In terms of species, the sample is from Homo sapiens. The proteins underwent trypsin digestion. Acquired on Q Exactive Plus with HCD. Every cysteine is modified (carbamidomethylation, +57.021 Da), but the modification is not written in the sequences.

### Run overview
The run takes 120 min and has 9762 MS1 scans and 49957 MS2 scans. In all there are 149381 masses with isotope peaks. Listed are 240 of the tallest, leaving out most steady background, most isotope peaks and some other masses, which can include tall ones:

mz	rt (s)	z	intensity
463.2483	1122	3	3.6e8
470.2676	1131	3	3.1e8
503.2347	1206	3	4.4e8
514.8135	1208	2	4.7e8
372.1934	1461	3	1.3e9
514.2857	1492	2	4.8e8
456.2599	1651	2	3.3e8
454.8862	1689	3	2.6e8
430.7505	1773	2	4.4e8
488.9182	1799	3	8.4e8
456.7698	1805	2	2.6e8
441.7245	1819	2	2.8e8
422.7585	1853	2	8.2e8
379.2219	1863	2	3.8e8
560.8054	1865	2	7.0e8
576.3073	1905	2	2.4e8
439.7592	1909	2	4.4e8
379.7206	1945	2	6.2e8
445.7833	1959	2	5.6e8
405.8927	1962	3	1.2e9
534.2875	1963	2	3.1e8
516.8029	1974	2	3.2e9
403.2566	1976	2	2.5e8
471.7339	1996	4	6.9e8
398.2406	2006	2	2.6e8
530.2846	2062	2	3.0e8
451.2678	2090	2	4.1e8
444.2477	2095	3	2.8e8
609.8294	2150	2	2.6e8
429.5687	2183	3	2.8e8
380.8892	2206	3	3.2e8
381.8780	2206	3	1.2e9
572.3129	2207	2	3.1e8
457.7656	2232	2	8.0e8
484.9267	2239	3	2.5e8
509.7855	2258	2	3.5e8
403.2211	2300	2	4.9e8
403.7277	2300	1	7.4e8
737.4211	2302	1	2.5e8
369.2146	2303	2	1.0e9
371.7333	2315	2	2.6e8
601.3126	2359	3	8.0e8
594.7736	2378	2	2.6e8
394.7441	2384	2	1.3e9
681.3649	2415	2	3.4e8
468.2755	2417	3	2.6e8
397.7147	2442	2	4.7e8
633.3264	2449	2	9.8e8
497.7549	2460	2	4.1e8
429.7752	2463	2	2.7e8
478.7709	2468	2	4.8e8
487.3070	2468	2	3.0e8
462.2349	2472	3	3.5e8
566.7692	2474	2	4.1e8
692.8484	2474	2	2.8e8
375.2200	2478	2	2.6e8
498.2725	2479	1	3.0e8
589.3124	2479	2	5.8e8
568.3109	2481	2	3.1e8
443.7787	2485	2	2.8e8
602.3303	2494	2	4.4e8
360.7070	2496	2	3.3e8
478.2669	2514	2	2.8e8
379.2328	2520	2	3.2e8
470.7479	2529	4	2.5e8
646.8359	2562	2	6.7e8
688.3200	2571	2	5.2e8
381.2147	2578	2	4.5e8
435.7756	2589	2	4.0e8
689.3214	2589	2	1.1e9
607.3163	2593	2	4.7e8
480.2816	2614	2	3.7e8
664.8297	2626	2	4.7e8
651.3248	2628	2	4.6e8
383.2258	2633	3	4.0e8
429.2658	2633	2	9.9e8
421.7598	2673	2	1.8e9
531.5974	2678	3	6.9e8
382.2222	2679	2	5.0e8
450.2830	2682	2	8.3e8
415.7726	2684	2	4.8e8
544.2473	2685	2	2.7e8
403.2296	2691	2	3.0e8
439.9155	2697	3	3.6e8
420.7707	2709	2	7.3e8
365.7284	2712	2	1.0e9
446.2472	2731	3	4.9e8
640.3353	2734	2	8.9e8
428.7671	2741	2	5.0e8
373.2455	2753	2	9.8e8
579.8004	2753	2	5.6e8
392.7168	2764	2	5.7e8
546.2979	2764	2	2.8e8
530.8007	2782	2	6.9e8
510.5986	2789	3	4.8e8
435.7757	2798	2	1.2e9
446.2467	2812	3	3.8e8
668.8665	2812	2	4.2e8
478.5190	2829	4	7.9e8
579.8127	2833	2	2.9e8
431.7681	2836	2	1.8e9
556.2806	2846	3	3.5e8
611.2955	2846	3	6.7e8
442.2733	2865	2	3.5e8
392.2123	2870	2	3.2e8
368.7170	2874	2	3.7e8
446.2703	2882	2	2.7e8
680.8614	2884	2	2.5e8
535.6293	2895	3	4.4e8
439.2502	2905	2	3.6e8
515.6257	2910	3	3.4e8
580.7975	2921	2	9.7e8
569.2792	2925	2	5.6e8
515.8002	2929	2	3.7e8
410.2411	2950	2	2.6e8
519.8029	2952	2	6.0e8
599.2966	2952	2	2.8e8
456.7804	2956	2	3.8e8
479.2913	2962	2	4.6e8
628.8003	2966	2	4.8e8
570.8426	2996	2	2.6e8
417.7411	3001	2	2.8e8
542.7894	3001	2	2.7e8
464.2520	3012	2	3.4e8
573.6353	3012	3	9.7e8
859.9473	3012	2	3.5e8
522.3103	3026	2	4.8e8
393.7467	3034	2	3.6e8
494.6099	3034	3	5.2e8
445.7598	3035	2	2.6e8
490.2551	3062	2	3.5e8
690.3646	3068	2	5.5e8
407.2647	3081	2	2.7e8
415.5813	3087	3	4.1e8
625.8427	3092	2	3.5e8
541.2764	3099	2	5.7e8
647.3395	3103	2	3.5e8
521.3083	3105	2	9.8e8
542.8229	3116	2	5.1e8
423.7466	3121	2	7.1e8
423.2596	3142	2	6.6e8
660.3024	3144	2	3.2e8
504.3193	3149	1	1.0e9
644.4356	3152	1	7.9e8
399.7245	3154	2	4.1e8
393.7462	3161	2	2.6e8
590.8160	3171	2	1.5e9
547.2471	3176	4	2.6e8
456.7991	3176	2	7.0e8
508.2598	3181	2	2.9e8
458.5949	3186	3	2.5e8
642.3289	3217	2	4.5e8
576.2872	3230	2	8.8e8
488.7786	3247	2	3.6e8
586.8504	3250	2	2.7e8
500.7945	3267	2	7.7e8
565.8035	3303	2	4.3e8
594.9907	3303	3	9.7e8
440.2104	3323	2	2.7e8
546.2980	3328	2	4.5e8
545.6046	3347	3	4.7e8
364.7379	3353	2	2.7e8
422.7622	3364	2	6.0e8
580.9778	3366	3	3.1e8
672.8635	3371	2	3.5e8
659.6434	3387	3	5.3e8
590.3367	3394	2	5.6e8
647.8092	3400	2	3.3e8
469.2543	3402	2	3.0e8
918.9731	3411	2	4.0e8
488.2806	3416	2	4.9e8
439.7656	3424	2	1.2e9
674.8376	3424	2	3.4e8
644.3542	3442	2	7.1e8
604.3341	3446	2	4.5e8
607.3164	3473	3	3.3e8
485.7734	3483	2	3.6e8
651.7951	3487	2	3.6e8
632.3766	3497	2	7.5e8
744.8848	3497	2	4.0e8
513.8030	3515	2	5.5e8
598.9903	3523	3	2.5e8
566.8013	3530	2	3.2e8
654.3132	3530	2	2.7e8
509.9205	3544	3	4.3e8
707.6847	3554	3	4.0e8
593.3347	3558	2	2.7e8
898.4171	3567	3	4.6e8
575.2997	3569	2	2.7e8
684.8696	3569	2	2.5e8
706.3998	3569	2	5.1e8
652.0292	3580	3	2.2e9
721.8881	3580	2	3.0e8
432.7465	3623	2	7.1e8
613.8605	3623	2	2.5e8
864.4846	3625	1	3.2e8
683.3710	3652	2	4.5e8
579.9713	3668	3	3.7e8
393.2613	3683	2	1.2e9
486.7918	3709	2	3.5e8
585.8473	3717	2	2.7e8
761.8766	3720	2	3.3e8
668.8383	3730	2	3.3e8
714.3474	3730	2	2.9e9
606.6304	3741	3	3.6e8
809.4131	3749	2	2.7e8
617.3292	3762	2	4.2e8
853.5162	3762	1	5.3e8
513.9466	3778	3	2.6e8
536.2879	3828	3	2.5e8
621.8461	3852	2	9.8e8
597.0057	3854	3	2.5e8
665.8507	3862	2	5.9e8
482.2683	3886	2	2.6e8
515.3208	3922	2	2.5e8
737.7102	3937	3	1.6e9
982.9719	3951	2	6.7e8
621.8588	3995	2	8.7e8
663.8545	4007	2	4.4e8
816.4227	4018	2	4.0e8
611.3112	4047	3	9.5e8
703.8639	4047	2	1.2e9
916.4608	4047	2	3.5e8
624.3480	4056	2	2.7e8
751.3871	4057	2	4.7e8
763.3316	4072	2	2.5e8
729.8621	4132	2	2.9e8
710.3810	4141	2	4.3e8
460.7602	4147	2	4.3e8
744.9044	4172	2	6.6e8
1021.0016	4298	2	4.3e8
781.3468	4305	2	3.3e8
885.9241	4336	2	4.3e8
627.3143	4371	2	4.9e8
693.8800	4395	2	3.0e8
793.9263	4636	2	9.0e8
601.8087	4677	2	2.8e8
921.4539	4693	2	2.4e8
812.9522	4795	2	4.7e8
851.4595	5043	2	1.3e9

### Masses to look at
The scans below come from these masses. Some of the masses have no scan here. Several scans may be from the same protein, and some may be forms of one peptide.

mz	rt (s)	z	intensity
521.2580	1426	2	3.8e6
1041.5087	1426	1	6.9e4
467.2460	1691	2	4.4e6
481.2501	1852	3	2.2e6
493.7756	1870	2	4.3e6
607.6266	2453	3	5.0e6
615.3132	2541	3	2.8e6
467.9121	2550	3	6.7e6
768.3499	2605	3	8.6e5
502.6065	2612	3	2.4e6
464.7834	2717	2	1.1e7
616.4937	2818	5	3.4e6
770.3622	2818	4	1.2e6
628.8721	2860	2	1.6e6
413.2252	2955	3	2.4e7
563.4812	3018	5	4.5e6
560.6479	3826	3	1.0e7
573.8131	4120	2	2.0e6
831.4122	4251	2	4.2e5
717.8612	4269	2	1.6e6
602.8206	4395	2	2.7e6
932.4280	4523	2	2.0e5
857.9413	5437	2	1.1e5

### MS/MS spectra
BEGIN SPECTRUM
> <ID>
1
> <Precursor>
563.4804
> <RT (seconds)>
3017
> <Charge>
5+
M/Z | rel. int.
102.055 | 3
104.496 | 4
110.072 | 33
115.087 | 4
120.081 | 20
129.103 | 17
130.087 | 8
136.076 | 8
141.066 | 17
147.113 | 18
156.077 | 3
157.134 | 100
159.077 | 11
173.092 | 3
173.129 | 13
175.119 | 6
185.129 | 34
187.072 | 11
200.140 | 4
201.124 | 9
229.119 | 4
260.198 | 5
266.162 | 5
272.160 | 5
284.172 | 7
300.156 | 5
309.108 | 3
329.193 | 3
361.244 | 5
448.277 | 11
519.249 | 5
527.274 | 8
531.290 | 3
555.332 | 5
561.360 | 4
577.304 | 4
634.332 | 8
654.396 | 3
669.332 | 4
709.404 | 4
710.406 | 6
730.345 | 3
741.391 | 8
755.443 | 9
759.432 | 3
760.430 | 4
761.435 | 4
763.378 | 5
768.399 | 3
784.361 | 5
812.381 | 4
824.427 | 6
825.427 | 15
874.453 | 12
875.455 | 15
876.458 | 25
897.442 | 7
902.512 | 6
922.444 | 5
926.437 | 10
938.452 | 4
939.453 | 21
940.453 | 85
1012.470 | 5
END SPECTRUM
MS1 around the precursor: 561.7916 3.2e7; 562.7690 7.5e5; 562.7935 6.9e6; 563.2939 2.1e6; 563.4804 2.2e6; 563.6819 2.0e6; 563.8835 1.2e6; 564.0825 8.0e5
Putative peptide: ADEARPNTIDFGKDDQHFTVTGLHK selected as M+1 (85%)
From: Receptor-type tyrosine-protein phosphatase F (PTPRF, P10586)
Peak identities: 102.055 (imm E), 110.072 (imm H), 120.081 (imm F), 129.103 (y1-H2O), 130.087 (y1-NH3), 147.113 (y1), 159.077 (a2), 187.072 (b2), 266.162 (y2-H2O), 272.160 (internal TGL), 284.172 (y2), 555.332 (y5), 654.396 (y6), 755.443 (y7), 902.512 (y8)

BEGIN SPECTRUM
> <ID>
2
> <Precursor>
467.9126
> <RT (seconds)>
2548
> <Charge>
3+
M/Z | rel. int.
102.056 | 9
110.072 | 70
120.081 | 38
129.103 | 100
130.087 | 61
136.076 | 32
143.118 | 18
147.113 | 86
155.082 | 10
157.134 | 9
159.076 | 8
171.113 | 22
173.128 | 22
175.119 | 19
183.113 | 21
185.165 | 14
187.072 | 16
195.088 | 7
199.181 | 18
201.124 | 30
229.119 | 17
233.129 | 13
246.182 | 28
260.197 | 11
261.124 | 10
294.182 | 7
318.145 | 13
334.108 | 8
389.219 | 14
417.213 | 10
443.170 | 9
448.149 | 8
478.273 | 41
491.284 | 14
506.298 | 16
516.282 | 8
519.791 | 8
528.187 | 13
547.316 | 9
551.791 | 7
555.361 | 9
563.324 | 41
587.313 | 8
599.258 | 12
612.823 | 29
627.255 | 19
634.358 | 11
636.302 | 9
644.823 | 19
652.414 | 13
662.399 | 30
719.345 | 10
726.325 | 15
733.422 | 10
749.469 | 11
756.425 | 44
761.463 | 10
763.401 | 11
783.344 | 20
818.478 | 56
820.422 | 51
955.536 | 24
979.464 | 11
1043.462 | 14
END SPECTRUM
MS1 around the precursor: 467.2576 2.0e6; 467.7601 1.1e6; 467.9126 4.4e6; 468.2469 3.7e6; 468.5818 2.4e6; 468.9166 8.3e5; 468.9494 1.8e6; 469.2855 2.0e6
Putative peptide: IDAM[+15.9949]HGVVGPYVK (99%)
From: Phosphoglucomutase-1 (PGM1, P36871)
Peak identities: 110.072 (imm H), 129.103 (y1-H2O), 130.087 (y1-NH3), 136.076 (imm Y), 147.113 (y1), 155.082 (internal GP), 159.076 (internal DA-CO), 187.072 (internal DA), 195.088 (internal HG), 201.124 (a2), 229.119 (b2), 233.129 (internal PY-CO), 246.182 (y2), 261.124 (internal PY), 318.145 (internal GPY), 334.108 (internal DAM[+15.9949]), 417.213 (internal VGPY), 478.273 (y9²⁺), 506.298 (y4), 519.791 (y10-CH4SO²⁺), 551.791 (y10²⁺), 563.324 (y5), 587.313 (y11²⁺), 612.823 (y12-CH4SO²⁺), 644.823 (y12²⁺), 761.463 (y7), 818.478 (y8), 955.536 (y9)

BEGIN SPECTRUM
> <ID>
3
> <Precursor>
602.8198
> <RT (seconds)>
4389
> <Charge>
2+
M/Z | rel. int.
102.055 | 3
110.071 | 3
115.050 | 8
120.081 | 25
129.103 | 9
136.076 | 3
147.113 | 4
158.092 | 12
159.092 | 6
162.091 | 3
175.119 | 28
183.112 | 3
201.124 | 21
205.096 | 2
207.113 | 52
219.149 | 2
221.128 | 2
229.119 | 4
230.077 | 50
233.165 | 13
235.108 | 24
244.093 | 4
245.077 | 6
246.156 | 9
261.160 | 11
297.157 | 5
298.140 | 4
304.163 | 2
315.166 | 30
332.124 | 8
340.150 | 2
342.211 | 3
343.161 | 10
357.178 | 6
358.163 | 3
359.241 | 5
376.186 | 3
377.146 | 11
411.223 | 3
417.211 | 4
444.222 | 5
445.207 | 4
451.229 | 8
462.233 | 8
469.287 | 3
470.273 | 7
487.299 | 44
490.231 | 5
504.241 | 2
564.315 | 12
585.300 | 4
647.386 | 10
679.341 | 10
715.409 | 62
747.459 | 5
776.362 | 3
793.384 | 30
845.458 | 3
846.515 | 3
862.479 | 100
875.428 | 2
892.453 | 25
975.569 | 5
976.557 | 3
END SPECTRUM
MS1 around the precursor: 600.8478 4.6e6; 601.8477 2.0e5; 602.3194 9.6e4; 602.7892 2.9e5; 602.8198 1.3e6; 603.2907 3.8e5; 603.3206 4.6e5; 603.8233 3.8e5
Putative peptide: GGDIFLDQLAR (99%)
From: E3 ubiquitin-protein ligase HECTD1 (HECTD1, Q9ULT8)
Peak identities: 115.050 (b2), 120.081 (imm F), 158.092 (y1-NH3), 175.119 (y1), 201.124 (internal DI-CO), 229.119 (internal DI), 230.077 (b3), 233.165 (internal IF-CO), 244.093 (internal DQ), 246.156 (y2), 261.160 (internal IF), 315.166 (a4), 342.211 (y3-NH3), 343.161 (b4), 357.178 (internal LDQ), 359.241 (y3), 376.186 (internal DIF), 462.233 (a5), 469.287 (y4-H2O), 470.273 (y4-NH3), 487.299 (y4), 490.231 (b5), 585.300 (b6-H2O), 715.409 (y6), 845.458 (y7-NH3), 862.479 (y7), 975.569 (y8)

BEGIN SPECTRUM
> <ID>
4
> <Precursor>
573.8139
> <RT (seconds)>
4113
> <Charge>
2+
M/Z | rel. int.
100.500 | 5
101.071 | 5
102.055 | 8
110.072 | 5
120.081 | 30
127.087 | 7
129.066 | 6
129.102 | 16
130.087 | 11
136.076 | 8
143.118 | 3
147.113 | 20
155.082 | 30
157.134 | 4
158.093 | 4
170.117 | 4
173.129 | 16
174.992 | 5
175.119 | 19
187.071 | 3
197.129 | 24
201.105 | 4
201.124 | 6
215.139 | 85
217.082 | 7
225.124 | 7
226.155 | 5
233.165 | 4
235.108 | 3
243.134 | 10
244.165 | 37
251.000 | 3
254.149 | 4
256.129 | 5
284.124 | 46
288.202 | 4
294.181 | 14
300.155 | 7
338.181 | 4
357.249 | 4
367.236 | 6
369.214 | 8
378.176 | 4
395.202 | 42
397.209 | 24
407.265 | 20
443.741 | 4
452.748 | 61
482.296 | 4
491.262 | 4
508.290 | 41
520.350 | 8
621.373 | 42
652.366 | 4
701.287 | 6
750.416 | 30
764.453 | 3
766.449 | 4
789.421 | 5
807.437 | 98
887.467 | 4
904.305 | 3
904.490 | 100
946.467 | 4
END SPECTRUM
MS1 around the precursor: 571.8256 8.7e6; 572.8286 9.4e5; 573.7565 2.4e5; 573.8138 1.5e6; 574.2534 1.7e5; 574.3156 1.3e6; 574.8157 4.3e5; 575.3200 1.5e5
Putative peptide: ELPGELLGYR (99%)
From: Receptor-type tyrosine-protein phosphatase F (PTPRF, P10586)
Peak identities: 102.055 (a1), 127.087 (internal PG-CO), 136.076 (imm Y), 155.082 (internal PG), 158.093 (y1-NH3), 175.119 (y1), 187.071 (internal GE), 215.139 (a2), 225.124 (b2-H2O), 243.134 (b2), 284.124 (internal PGE), 300.155 (internal GEL), 338.181 (y2), 369.214 (a4), 378.176 (y3-NH3), 395.202 (y3), 397.209 (b4), 443.741 (y8-H2O²⁺), 452.748 (y8²⁺), 491.262 (y4-NH3), 508.290 (y4), 621.373 (y5), 750.416 (y6), 789.421 (y7-H2O), 807.437 (y7), 887.467 (y8-NH3), 904.490 (y8)

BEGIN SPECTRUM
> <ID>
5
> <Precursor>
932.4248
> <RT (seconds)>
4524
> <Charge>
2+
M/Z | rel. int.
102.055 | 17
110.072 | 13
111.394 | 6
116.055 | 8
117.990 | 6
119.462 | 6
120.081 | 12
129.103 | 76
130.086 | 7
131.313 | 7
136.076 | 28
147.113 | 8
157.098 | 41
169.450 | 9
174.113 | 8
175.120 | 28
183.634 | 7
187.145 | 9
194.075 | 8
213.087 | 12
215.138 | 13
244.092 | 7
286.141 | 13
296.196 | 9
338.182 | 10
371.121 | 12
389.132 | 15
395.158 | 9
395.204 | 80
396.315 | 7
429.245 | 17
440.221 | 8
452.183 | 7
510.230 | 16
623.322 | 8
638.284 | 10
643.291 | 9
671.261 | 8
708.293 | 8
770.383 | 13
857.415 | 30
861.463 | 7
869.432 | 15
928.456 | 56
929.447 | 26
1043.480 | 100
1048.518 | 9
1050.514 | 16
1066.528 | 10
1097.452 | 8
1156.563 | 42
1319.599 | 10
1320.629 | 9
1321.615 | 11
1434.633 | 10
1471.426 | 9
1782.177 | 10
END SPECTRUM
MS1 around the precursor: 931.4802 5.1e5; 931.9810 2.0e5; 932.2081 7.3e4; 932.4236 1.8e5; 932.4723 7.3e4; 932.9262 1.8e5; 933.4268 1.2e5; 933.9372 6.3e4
Putative peptide: GVEGSDYIN[+0.9840]ASFLDGYR (60%) / GVEGSDYIN[+0.9840]ASFIDGYR (35%)
From: Receptor-type tyrosine-protein phosphatase F (PTPRF, P10586) (or a close relative)
Peak identities (best match): 102.055 (imm E), 120.081 (imm F), 129.103 (a2), 136.076 (imm Y), 157.098 (b2), 175.120 (y1), 286.141 (b3), 338.182 (y2), 389.132 (internal EGSD), 395.204 (y3), 510.230 (y4), 623.322 (y5), 708.293 (b7), 770.383 (y6), 857.415 (y7), 928.456 (y8), 1043.480 (y9), 1156.563 (y10), 1434.633 (y12)

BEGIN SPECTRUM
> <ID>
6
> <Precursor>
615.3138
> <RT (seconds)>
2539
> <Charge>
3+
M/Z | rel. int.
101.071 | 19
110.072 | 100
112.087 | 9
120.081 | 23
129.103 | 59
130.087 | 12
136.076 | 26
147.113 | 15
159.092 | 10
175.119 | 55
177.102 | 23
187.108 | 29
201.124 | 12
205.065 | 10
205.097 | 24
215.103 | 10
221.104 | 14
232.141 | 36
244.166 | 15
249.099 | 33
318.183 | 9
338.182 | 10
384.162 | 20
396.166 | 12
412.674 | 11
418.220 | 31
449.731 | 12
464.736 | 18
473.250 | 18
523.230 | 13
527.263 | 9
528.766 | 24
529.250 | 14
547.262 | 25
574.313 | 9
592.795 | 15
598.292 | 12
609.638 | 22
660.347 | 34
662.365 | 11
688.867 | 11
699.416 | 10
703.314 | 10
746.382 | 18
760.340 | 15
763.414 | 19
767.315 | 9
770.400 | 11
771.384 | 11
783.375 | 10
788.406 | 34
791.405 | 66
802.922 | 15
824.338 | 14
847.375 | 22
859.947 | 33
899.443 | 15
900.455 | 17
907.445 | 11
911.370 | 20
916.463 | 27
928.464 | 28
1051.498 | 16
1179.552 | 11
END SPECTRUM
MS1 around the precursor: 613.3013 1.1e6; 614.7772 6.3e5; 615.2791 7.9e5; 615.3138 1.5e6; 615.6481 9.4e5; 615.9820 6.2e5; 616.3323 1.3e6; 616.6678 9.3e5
Putative peptide: RLQYTEHQQLEGWR (99%)
From: Transcription factor CP2-like protein 1 (TFCP2L1, Q9NZI6) (or a close relative)
Peak identities: 101.071 (imm Q), 110.072 (imm H), 112.087 (imm R-NH3), 136.076 (imm Y), 159.092 (imm W), 175.119 (y1), 418.220 (y3), 449.731 (y7-H2O²⁺), 464.736 (b7²⁺), 527.263 (y8²⁺), 528.766 (b8²⁺), 529.250 (y4-H2O), 547.262 (y4), 592.795 (b9²⁺), 609.638 (parent-NH3³⁺), 660.347 (y5), 662.365 (b5), 763.414 (a6), 770.400 (y6-H2O), 771.384 (y6-NH3), 788.406 (y6), 791.405 (b6), 899.443 (y7-NH3), 916.463 (y7), 928.464 (b7)
Another precursor seems to contribute: GFLSGPM[+15.9949]GSGM[+15.9949]R (2+, m/z 614.78): 205.097 (b2), 318.183 (b3), 523.230 (y5), 767.315 (y7), 824.338 (y8), 911.370 (y9)

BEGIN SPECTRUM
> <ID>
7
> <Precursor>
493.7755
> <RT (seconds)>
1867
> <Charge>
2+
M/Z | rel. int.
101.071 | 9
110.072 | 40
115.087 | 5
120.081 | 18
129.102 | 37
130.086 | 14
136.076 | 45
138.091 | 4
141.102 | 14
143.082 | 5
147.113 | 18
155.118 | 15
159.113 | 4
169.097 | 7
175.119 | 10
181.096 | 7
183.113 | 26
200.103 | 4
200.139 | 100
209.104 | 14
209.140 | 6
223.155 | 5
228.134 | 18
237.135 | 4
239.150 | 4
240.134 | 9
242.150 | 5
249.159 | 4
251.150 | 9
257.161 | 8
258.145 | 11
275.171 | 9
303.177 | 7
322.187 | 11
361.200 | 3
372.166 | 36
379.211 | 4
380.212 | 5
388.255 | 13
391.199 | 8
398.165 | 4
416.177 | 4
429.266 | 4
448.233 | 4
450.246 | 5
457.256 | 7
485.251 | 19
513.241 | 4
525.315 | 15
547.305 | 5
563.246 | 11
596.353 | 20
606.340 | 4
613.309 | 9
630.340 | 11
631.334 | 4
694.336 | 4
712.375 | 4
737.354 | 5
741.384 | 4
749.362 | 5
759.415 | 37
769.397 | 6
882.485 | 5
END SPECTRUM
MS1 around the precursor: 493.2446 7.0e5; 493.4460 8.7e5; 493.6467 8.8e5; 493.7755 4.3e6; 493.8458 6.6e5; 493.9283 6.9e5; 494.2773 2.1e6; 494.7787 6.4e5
Putative peptide: NLYAHIQK (99%)
From: Receptor-type tyrosine-protein phosphatase F (PTPRF, P10586)
Peak identities: 101.071 (imm Q), 110.072 (imm H), 129.102 (y1-H2O), 130.086 (y1-NH3), 136.076 (imm Y), 147.113 (y1), 200.139 (a2), 209.104 (internal AH), 223.155 (internal HI-CO), 228.134 (b2), 242.150 (internal IQ), 251.150 (internal HI), 257.161 (y2-H2O), 258.145 (y2-NH3), 275.171 (y2), 322.187 (internal AHI), 372.166 (internal YAH), 379.211 (internal HIQ), 380.212 (y6²⁺), 388.255 (y3), 391.199 (b3), 450.246 (internal AHIQ), 485.251 (internal LYAH), 525.315 (y4), 596.353 (y5), 712.375 (b6), 759.415 (y6)

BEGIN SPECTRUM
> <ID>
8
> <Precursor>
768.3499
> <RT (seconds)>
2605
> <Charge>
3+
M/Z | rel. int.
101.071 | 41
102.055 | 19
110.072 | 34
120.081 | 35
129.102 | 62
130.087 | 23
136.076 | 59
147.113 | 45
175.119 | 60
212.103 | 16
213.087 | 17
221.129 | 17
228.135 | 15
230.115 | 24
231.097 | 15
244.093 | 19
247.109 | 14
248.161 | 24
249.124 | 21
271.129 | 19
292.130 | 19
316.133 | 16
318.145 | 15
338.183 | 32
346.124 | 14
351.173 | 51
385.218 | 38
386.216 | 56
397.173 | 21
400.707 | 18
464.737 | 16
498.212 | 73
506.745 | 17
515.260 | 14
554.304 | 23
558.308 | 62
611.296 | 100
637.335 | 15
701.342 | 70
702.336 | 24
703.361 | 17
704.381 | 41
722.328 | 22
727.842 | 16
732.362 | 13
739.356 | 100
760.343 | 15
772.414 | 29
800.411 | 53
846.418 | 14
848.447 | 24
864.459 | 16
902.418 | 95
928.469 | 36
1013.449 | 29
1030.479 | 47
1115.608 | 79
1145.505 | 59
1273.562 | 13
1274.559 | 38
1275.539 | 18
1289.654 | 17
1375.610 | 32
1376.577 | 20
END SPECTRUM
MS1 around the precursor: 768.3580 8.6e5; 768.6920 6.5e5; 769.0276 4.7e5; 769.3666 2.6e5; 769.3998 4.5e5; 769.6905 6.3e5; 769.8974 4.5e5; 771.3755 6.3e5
Putative peptide: TQRPAM[+15.9949]VQTEDQYQLCYR (90%)
From: Receptor-type tyrosine-protein phosphatase F (PTPRF, P10586)
Peak identities: 101.071 (imm Q), 102.055 (imm E), 136.076 (imm Y), 175.119 (y1), 212.103 (b2-H2O), 213.087 (b2-NH3), 228.135 (internal VQ), 230.115 (b2), 231.097 (internal TE), 244.093 (internal DQ), 247.109 (internal M[+15.9949]V), 292.130 (internal QY), 316.133 (internal PAM[+15.9949]), 338.183 (y2), 346.124 (internal TED), 351.173 (b6²⁺), 386.216 (b3), 400.707 (b7²⁺), 464.737 (b8²⁺), 498.212 (y3), 506.745 (b9-NH3²⁺), 515.260 (b9²⁺), 554.304 (b5), 611.296 (y4), 701.342 (b6), 722.328 (y5-NH3), 739.356 (y5), 772.414 (a7), 800.411 (b7), 902.418 (y6), 928.469 (b8), 1013.449 (y7-NH3), 1030.479 (y7), 1145.505 (y8), 1274.559 (y9), 1375.610 (y10)

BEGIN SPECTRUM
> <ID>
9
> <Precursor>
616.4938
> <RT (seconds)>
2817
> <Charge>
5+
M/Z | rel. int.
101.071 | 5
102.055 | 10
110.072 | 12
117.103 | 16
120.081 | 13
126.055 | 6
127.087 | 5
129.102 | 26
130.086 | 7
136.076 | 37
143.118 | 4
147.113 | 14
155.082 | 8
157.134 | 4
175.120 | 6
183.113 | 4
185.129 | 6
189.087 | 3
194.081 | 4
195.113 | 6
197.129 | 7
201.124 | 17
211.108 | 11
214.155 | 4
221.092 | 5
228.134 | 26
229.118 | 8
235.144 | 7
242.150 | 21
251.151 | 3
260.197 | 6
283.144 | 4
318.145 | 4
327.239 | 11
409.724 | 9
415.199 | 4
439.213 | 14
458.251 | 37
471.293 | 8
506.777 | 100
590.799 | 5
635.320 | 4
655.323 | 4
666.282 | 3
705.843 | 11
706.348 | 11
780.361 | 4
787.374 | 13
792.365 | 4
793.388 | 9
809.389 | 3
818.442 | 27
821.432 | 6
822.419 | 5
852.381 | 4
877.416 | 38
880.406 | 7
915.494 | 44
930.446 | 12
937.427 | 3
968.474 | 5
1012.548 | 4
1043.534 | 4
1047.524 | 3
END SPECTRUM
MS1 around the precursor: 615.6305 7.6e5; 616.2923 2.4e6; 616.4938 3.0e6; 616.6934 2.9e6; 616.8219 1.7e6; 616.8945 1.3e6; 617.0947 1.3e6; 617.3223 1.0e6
Putative peptide: VQIDTFKENENGEYTEHLHSASCQIK selected as M+1 (50%) / VQIDTFKQN[+0.9840]ENGEYTEHLHSASCQIK selected as M+1 (15%) / VQIDTFKQNEN[+0.9840]GEYTEHLHSASCQIK selected as M+1 (15%) / VQIDTFKQ[+0.9840]NENGEYTEHLHSASCQIK selected as M+1 (5%)
Peak identities (best match): 101.071 (imm Q), 102.055 (imm E), 110.072 (imm H), 120.081 (imm F), 129.102 (y1-H2O), 130.086 (y1-NH3), 136.076 (imm Y), 147.113 (y1), 211.108 (b2-NH3), 228.134 (b2), 260.197 (y2), 590.799 (y10²⁺), 635.320 (y5), 655.323 (y11²⁺), 705.843 (y12²⁺), 706.348 (y12²⁺ 13C), 787.374 (y13²⁺), 793.388 (y7), 880.406 (y15²⁺), 930.446 (y8), 937.427 (y16²⁺), 1043.534 (y9)

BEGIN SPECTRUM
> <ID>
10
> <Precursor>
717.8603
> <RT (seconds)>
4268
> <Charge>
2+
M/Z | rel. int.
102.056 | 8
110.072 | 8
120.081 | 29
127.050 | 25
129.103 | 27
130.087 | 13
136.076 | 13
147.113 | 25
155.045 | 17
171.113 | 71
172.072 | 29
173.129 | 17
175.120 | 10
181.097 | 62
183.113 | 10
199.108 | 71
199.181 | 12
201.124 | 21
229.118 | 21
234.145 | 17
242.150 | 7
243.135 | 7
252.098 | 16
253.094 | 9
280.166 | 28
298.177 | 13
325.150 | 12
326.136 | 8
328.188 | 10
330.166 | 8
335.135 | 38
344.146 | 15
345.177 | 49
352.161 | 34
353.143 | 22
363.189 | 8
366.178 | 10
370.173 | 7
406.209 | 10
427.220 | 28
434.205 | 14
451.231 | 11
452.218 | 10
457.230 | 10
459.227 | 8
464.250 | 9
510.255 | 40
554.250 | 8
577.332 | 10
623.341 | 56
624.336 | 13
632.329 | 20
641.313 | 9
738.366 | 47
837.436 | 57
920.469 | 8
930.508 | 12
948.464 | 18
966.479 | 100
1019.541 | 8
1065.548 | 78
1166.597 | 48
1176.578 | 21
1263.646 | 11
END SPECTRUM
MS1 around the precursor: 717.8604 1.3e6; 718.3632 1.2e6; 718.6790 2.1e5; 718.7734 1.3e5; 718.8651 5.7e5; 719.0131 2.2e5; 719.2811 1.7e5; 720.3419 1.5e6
Putative peptide: GNPTVEVDLFT[+27.9949]SK (85%) / GNPTVEVDLFTS[+27.9949]K (5%)
From: Alpha-enolase (ENO1, P06733)
Peak identities (best match): 102.056 (imm E), 120.081 (imm F), 129.103 (y1-H2O), 130.087 (y1-NH3), 147.113 (y1), 155.045 (b2-NH3), 171.113 (internal PT-CO), 172.072 (b2), 173.129 (internal TV-CO), 181.097 (internal PT-H2O), 183.113 (internal TV-H2O), 199.108 (internal PT), 201.124 (internal TV), 229.118 (internal VE), 234.145 (y2), 252.098 (b3-NH3), 280.166 (internal PTV-H2O), 298.177 (internal PTV), 326.136 (internal EVD-H2O), 328.188 (internal VEV), 330.166 (internal TVE), 344.146 (internal EVD), 345.177 (y3-H2O), 352.161 (b4-H2O), 353.143 (b4-NH3), 363.189 (y3), 370.173 (b4), 427.220 (internal PTVE), 451.231 (b5-H2O), 452.218 (b5-NH3), 457.230 (internal EVDL), 510.255 (y4), 623.341 (y5), 632.329 (y11²⁺), 641.313 (internal PTVEVD), 738.366 (y6), 837.436 (y7), 948.464 (y8-H2O), 966.479 (y8), 1065.548 (y9), 1166.597 (y10), 1263.646 (y11)

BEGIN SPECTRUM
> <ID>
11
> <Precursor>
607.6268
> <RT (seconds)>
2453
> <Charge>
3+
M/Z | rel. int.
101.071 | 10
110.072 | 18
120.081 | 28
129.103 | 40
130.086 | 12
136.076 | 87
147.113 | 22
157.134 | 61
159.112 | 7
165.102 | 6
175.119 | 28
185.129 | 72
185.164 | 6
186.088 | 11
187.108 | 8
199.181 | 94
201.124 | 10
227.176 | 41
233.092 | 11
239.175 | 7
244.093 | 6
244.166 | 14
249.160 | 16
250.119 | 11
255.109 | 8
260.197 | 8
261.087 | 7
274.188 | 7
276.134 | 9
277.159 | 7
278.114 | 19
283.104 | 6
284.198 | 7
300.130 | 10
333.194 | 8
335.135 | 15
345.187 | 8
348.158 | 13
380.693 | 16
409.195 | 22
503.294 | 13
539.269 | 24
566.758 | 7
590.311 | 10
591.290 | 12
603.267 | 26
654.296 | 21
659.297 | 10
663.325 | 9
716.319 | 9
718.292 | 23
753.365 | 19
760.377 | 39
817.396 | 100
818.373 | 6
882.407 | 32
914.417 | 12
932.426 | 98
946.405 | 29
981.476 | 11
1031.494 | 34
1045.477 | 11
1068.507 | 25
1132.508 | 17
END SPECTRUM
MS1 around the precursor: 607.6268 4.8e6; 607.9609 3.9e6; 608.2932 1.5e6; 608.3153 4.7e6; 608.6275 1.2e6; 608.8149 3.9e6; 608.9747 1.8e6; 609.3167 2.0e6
Putative peptide: ILYNGQSVEVDGHSM[+15.9949]R (99%)
From: Receptor-type tyrosine-protein phosphatase F (PTPRF, P10586)
Peak identities: 101.071 (imm Q), 110.072 (imm H), 136.076 (imm Y), 175.119 (y1), 199.181 (a2), 227.176 (b2), 300.130 (internal NGQ), 335.135 (internal YNG), 345.187 (y3-CH4SO), 539.269 (y5-CH4SO), 566.758 (y10²⁺), 603.267 (y5), 654.296 (y6-CH4SO), 659.297 (y12²⁺), 716.319 (y13²⁺), 718.292 (y6), 753.365 (y7-CH4SO), 882.407 (y8-CH4SO), 946.405 (y8), 981.476 (y9-CH4SO), 1045.477 (y9), 1068.507 (y10-CH4SO), 1132.508 (y10)

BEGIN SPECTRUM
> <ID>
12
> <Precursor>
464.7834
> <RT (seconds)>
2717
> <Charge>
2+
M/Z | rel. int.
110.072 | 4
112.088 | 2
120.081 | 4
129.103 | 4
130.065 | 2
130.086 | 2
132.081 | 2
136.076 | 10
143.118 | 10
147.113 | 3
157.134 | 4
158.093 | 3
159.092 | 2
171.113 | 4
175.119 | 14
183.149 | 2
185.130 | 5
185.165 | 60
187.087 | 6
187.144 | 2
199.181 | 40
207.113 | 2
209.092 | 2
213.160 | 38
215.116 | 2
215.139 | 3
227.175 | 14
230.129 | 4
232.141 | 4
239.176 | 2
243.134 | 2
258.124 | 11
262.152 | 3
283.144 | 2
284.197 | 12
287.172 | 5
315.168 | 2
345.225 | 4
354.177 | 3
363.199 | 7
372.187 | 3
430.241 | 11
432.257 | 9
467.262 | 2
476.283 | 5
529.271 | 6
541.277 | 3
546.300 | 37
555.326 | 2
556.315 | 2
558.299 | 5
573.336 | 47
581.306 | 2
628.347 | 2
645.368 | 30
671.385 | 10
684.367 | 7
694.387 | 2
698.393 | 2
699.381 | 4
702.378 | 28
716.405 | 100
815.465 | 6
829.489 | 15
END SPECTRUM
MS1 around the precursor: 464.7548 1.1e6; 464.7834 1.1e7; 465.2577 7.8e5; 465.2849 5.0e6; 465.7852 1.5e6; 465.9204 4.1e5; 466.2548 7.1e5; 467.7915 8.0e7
Putative peptide: VLAVNSIGR (99%)
From: Receptor-type tyrosine-protein phosphatase F (PTPRF, P10586)
Peak identities: 112.088 (imm R-NH3), 143.118 (internal AV-CO), 157.134 (internal LA-CO), 158.093 (y1-NH3), 171.113 (internal AV), 175.119 (y1), 185.130 (internal LA), 185.165 (a2), 213.160 (b2), 215.116 (y2-NH3), 232.141 (y2), 284.197 (b3), 315.168 (internal NSI), 345.225 (y3), 372.187 (internal AVNS), 432.257 (y4), 529.271 (y5-NH3), 546.300 (y5), 628.347 (y6-NH3), 645.368 (y6), 698.393 (y7-H2O), 699.381 (y7-NH3), 716.405 (y7), 829.489 (y8)

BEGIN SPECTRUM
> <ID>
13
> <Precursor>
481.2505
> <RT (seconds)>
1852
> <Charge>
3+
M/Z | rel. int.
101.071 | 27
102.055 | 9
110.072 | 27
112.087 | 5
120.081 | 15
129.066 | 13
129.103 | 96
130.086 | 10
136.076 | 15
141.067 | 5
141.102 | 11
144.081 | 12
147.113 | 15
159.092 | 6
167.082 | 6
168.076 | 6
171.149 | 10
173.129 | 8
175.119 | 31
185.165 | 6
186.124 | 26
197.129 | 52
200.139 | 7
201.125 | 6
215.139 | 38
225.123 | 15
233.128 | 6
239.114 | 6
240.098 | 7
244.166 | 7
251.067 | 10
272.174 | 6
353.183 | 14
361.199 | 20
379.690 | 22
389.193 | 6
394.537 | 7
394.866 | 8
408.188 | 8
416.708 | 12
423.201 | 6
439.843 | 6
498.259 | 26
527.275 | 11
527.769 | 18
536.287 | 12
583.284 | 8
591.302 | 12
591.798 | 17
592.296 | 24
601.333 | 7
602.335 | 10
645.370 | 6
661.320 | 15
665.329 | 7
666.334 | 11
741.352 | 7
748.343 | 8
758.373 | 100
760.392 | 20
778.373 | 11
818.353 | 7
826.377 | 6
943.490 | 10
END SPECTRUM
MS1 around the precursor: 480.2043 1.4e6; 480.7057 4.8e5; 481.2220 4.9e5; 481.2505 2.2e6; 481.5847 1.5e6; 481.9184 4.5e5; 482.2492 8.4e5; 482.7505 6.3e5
Putative peptide: ELQQGKPYHWR (99%)
From: E3 ubiquitin-protein ligase HECTD1 (HECTD1, Q9ULT8)
Peak identities: 101.071 (imm Q), 102.055 (a1), 110.072 (imm H), 112.087 (imm R-NH3), 136.076 (imm Y), 159.092 (imm W), 175.119 (y1), 186.124 (internal GK), 215.139 (a2), 225.123 (b2-H2O), 353.183 (b3-H2O), 361.199 (y2), 379.690 (y5²⁺), 498.259 (y3), 527.769 (y8-NH3²⁺), 591.798 (y9-NH3²⁺), 592.296 (y9-NH3²⁺ 13C), 661.320 (y4), 741.352 (y5-NH3), 758.373 (y5), 943.490 (y7)

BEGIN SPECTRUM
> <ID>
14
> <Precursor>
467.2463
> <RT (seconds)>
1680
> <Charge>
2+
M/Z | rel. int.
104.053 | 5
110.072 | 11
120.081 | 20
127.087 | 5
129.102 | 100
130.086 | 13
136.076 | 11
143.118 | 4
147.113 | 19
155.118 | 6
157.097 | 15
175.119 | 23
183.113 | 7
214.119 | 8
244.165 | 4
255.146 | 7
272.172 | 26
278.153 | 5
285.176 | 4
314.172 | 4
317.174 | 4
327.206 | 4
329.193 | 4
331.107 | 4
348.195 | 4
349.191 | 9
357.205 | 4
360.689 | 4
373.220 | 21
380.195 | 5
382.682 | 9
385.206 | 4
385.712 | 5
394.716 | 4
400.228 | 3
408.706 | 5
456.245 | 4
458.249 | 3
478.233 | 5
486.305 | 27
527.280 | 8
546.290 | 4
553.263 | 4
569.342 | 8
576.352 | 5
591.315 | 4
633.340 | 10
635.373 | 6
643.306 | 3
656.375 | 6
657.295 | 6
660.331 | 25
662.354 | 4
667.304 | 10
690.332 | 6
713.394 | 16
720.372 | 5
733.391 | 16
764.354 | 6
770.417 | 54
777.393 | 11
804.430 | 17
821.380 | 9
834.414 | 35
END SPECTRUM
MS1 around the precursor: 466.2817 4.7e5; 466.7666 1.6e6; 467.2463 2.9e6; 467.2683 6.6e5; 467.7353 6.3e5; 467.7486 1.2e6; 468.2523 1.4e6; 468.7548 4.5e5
Putative peptide: VGGSM[+15.9949]LTPR (99%)
From: Receptor-type tyrosine-protein phosphatase F (PTPRF, P10586)
Peak identities: 104.053 (imm M), 129.102 (a2), 157.097 (b2), 175.119 (y1), 214.119 (b3), 255.146 (y2-NH3), 272.172 (y2), 285.176 (y5-CH4SO²⁺), 317.174 (y5²⁺), 360.689 (y6²⁺), 373.220 (y3), 380.195 (y7-H2O²⁺), 408.706 (y8-H2O²⁺), 486.305 (y4), 569.342 (y5-CH4SO), 633.340 (y5), 656.375 (y6-CH4SO), 713.394 (y7-CH4SO), 720.372 (y6), 770.417 (y8-CH4SO), 777.393 (y7), 834.414 (y8)

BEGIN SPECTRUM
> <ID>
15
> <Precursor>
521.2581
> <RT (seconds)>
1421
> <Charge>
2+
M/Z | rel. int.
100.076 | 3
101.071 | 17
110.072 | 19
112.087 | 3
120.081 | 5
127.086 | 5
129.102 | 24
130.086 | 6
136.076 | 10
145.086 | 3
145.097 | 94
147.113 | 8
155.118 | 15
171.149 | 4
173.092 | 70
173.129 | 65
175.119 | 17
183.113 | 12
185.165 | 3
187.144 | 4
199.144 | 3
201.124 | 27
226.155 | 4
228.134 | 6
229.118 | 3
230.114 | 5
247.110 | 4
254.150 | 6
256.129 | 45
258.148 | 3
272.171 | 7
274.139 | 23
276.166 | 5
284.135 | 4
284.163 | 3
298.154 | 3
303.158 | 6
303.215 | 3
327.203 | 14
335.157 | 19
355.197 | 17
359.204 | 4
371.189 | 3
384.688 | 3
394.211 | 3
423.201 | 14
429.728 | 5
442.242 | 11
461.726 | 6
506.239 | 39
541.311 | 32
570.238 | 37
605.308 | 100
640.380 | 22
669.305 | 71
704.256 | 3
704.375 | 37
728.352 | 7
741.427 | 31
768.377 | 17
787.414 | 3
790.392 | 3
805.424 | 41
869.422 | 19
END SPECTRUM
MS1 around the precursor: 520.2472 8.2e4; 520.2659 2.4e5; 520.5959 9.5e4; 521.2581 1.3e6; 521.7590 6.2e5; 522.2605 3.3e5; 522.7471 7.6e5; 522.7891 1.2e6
Putative peptide: TATVVM[+15.9949]M[+15.9949]TR (99%)
From: Receptor-type tyrosine-protein phosphatase F (PTPRF, P10586)
Peak identities: 112.087 (imm R-NH3), 145.097 (a2), 171.149 (internal VV-CO), 173.092 (b2), 173.129 (internal TV-CO), 175.119 (y1), 183.113 (internal TV-H2O), 199.144 (internal VV), 201.124 (internal TV), 247.110 (internal VM[+15.9949]), 256.129 (b3-H2O), 274.139 (b3), 276.166 (y2), 303.158 (y5-CH4SO²⁺), 335.157 (y5²⁺), 355.197 (b4-H2O), 359.204 (y3-CH4SO), 384.688 (y6²⁺), 423.201 (y3), 461.726 (y8-H2O²⁺), 506.239 (y4-CH4SO), 570.238 (y4), 605.308 (y5-CH4SO), 669.305 (y5), 704.375 (y6-CH4SO), 768.377 (y6), 805.424 (y7-CH4SO), 869.422 (y7)

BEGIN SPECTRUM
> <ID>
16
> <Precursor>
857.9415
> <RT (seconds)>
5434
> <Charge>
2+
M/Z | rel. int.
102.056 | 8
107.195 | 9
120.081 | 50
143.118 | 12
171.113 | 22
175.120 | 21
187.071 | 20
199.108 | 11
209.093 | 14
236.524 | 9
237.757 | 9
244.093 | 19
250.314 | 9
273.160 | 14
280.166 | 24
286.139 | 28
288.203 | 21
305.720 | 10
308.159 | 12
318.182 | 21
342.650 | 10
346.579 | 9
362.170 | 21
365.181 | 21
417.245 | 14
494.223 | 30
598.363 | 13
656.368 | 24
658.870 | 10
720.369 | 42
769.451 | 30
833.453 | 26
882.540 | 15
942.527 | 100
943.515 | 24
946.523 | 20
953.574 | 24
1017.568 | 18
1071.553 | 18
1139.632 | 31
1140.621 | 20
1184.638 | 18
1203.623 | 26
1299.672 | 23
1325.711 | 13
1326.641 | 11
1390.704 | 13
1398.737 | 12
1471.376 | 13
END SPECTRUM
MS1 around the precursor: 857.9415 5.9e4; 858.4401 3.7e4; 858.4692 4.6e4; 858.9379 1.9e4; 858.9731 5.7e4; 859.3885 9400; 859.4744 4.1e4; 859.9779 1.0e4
Putative peptide: EPVGEGEALLGM[+15.9949]DLLR (90%)
From: Secernin-2 (SCRN2, Q96FV2)
Peak identities: 102.056 (a1), 175.120 (y1), 199.108 (a2), 209.093 (b2-H2O), 244.093 (internal GEG), 286.139 (internal VGE), 288.203 (y2), 308.159 (b3-H2O), 365.181 (b4-H2O), 494.223 (b5-H2O), 656.368 (y6-CH4SO), 720.369 (y6), 769.451 (y7-CH4SO), 833.453 (y7), 882.540 (y8-CH4SO), 946.523 (y8), 953.574 (y9-CH4SO), 1017.568 (y9), 1139.632 (y11-CH4SO), 1203.623 (y11), 1325.711 (y13-CH4SO)
Another precursor seems to contribute: AVFVDLEPTVIDEIR (2+, m/z 858.47): 171.113 (b2), 318.182 (b3), 417.245 (y3), 942.527 (y8), 1299.672 (b12), 1398.737 (y12)

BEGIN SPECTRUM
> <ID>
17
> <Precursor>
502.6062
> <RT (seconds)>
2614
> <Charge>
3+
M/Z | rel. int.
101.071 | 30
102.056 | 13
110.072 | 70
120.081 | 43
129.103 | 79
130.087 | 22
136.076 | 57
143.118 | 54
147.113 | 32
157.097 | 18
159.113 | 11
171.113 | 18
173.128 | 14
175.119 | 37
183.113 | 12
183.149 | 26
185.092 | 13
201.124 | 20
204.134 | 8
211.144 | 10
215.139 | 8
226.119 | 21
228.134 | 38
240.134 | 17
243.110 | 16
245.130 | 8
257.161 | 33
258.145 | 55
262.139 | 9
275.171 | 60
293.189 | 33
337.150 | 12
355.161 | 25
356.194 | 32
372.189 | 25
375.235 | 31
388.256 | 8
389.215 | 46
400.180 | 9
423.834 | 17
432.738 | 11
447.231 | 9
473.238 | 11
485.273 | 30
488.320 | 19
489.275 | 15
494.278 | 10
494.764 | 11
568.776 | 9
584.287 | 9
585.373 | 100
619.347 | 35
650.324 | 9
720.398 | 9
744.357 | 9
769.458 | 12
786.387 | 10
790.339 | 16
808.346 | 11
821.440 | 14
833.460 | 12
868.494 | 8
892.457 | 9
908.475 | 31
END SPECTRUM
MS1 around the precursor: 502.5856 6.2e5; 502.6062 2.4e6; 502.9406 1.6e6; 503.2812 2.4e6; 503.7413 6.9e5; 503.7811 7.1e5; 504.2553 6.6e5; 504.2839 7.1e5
Putative peptide: KESM[+15.9949]ATGSIPITVR (90%)
From: DNA replication licensing factor MCM2 (MCM2, P49736)
Peak identities: 102.056 (imm E), 175.119 (y1), 240.134 (b2-H2O), 257.161 (y2-NH3), 258.145 (b2), 293.189 (y5²⁺), 375.235 (y3), 488.320 (y4), 585.373 (y5), 790.339 (b8-H2O), 808.346 (b8)

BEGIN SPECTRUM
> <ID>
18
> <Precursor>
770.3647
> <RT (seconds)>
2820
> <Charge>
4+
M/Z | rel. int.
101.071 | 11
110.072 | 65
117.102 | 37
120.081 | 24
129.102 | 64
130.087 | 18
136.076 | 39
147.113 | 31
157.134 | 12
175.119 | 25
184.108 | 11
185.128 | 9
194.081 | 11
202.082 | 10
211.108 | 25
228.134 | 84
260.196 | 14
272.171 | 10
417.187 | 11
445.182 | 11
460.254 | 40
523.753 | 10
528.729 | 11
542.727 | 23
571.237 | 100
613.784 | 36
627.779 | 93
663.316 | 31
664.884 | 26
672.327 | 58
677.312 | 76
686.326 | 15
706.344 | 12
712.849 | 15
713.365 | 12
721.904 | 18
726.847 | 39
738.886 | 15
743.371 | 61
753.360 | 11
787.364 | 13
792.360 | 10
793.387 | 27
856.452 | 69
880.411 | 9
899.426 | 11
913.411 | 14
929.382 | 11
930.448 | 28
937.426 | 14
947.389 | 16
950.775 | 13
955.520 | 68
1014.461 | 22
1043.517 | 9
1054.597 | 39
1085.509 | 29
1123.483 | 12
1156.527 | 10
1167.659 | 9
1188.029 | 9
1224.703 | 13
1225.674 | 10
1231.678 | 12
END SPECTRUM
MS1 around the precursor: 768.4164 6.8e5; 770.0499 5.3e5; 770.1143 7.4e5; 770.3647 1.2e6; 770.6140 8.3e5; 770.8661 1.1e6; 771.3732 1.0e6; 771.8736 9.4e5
Putative peptide: VQIDTFKENENGEYTEHLHSASCQIK selected as M+1 (55%) / VQIDTFKQN[+0.9840]ENGEYTEHLHSASCQIK selected as M+1 (20%) / VQIDTFKQNEN[+0.9840]GEYTEHLHSASCQIK selected as M+1 (5%) / VQIDTFKQ[+0.9840]NENGEYTEHLHSASCQIK selected as M+1 (5%)
Peak identities (best match): 101.071 (imm Q), 110.072 (imm H), 120.081 (imm F), 129.102 (y1-H2O), 130.087 (y1-NH3), 136.076 (imm Y), 147.113 (y1), 211.108 (b2-NH3), 228.134 (b2), 260.196 (y2), 706.344 (y6), 787.364 (y13²⁺), 793.387 (y7), 880.411 (y15²⁺), 913.411 (y8-NH3), 930.448 (y8), 937.426 (y16²⁺), 950.775 (y24³⁺), 1043.517 (y9), 1123.483 (y19²⁺)

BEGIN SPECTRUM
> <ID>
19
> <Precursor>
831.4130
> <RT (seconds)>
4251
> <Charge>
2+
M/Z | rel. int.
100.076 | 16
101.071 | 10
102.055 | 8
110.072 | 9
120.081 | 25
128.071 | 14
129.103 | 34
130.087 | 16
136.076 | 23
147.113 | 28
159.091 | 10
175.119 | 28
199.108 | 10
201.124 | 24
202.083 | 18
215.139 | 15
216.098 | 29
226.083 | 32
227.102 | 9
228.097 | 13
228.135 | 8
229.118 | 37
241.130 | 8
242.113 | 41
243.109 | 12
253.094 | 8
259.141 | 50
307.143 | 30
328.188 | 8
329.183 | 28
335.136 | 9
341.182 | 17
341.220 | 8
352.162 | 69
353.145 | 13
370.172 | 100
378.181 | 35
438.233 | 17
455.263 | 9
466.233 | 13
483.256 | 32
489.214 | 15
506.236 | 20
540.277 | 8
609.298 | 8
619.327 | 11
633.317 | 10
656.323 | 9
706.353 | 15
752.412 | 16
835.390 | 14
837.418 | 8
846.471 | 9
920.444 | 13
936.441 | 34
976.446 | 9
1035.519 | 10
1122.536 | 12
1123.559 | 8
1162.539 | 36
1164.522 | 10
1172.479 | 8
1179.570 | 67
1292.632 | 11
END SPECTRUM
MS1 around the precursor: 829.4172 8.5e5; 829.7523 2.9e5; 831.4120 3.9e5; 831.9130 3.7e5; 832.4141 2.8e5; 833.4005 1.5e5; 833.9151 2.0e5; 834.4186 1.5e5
Putative peptide: [+27.9949]-VNQIGSVTESLQACK (65%) / [+27.9949]-VNQIGSVTESIQACK (20%)
From: Alpha-enolase (ENO1, P06733) (or a close relative)
Peak identities (best match): 100.076 (a1), 101.071 (imm Q), 102.055 (imm E), 128.071 (b1), 129.103 (y1-H2O), 130.087 (y1-NH3), 147.113 (y1), 201.124 (internal VT), 242.113 (b2), 243.109 (internal NQ), 307.143 (y2), 329.183 (internal SLQ), 352.162 (b3-H2O), 353.145 (b3-NH3), 370.172 (b3), 378.181 (y3), 455.263 (a4), 466.233 (b4-NH3), 483.256 (b4), 489.214 (y4-NH3), 506.236 (y4), 540.277 (b5), 609.298 (b6-H2O), 619.327 (y5), 706.353 (y6), 835.390 (y7), 936.441 (y8), 1035.519 (y9), 1122.536 (y10), 1162.539 (y11-NH3), 1179.570 (y11), 1292.632 (y12)

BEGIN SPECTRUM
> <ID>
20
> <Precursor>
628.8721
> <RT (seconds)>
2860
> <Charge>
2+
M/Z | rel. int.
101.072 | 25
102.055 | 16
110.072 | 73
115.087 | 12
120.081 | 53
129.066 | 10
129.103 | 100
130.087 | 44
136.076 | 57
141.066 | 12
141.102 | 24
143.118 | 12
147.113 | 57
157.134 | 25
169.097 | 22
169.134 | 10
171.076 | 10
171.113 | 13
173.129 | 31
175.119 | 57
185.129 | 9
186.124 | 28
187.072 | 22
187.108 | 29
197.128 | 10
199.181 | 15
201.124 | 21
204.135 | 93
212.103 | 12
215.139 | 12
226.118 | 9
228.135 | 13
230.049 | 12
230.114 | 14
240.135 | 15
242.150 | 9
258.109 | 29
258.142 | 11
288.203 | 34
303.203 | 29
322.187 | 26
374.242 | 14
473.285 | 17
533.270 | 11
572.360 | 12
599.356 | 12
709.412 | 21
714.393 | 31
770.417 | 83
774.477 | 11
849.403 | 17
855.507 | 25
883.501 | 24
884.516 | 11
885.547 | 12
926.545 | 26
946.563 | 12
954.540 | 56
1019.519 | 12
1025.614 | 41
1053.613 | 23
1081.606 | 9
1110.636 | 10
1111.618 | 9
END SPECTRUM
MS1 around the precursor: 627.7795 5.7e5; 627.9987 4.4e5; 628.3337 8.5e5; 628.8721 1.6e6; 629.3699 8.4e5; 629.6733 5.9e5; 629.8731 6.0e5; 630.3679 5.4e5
Putative peptide: RLSIEGNIAVGK (99%)
From: Deoxyguanosine kinase, mitochondrial (DGUOK, Q16854)
Peak identities: 102.055 (imm E), 129.103 (y1-H2O), 130.087 (y1-NH3), 147.113 (y1), 186.124 (y2-H2O), 187.108 (y2-NH3), 204.135 (y2), 228.135 (internal AVG), 303.203 (y3), 374.242 (y4), 599.356 (b5), 770.417 (b7), 855.507 (a8), 883.501 (b8), 926.545 (a9), 954.540 (b9), 1025.614 (a10), 1053.613 (b10), 1110.636 (b11)

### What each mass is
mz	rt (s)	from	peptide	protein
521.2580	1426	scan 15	TATVVM[+15.9949]M[+15.9949]TR	PTPRF
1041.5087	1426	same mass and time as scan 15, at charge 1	TATVVM[+15.9949]M[+15.9949]TR	PTPRF
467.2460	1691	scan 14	VGGSM[+15.9949]LTPR	PTPRF
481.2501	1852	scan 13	ELQQGKPYHWR	HECTD1
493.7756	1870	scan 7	NLYAHIQK	PTPRF
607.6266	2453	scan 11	ILYNGQSVEVDGHSM[+15.9949]R	PTPRF
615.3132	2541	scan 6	RLQYTEHQQLEGWR	TFCP2L1 (or a close relative)
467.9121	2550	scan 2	IDAM[+15.9949]HGVVGPYVK	PGM1
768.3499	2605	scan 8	TQRPAM[+15.9949]VQTEDQYQLCYR	PTPRF
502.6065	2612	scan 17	KESM[+15.9949]ATGSIPITVR	MCM2
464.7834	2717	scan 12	VLAVNSIGR	PTPRF
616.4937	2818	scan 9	VQIDTFKENENGEYTEHLHSASCQIK selected as M+1 (uncertain)	-
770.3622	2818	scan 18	VQIDTFKENENGEYTEHLHSASCQIK selected as M+1 (uncertain)	-
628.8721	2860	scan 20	RLSIEGNIAVGK	DGUOK
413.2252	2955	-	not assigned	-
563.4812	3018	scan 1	ADEARPNTIDFGKDDQHFTVTGLHK selected as M+1	PTPRF
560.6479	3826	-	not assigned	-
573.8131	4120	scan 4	ELPGELLGYR	PTPRF
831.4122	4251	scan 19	[+27.9949]-VNQIGSVTESLQACK (I or L uncertain)	ENO1 (or a close relative)
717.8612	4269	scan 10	GNPTVEVDLFT[+27.9949]SK (site uncertain)	ENO1
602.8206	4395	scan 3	GGDIFLDQLAR	HECTD1
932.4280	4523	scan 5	GVEGSDYIN[+0.9840]ASFLDGYR (I or L uncertain)	PTPRF (or a close relative)
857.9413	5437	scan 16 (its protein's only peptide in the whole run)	EPVGEGEALLGM[+15.9949]DLLR	SCRN2 (rests on one peptide)

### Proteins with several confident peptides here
- Scans 1, 4, 5, 7, 8, 11, 12, 14 and 15: 9 peptides of Receptor-type tyrosine-protein phosphatase F (PTPRF, P10586). These scans cover residues 389-397, 845-854, 860-884, 1046-1061, 1142-1150, 1443-1451, 1619-1626, 1688-1704 and 1876-1893 of its 1907 residues. 1 of the peptides could also come from a close relative.
- Scans 3 and 13: 2 peptides of E3 ubiquitin-protein ligase HECTD1 (HECTD1, Q9ULT8). These scans cover residues 607-617 and 654-664 of its 2610 residues.
- Scans 10 and 19: 2 peptides of Alpha-enolase (ENO1, P06733). These scans cover residues 16-28 and 344-358 of its 434 residues. 1 of the peptides could also come from a close relative.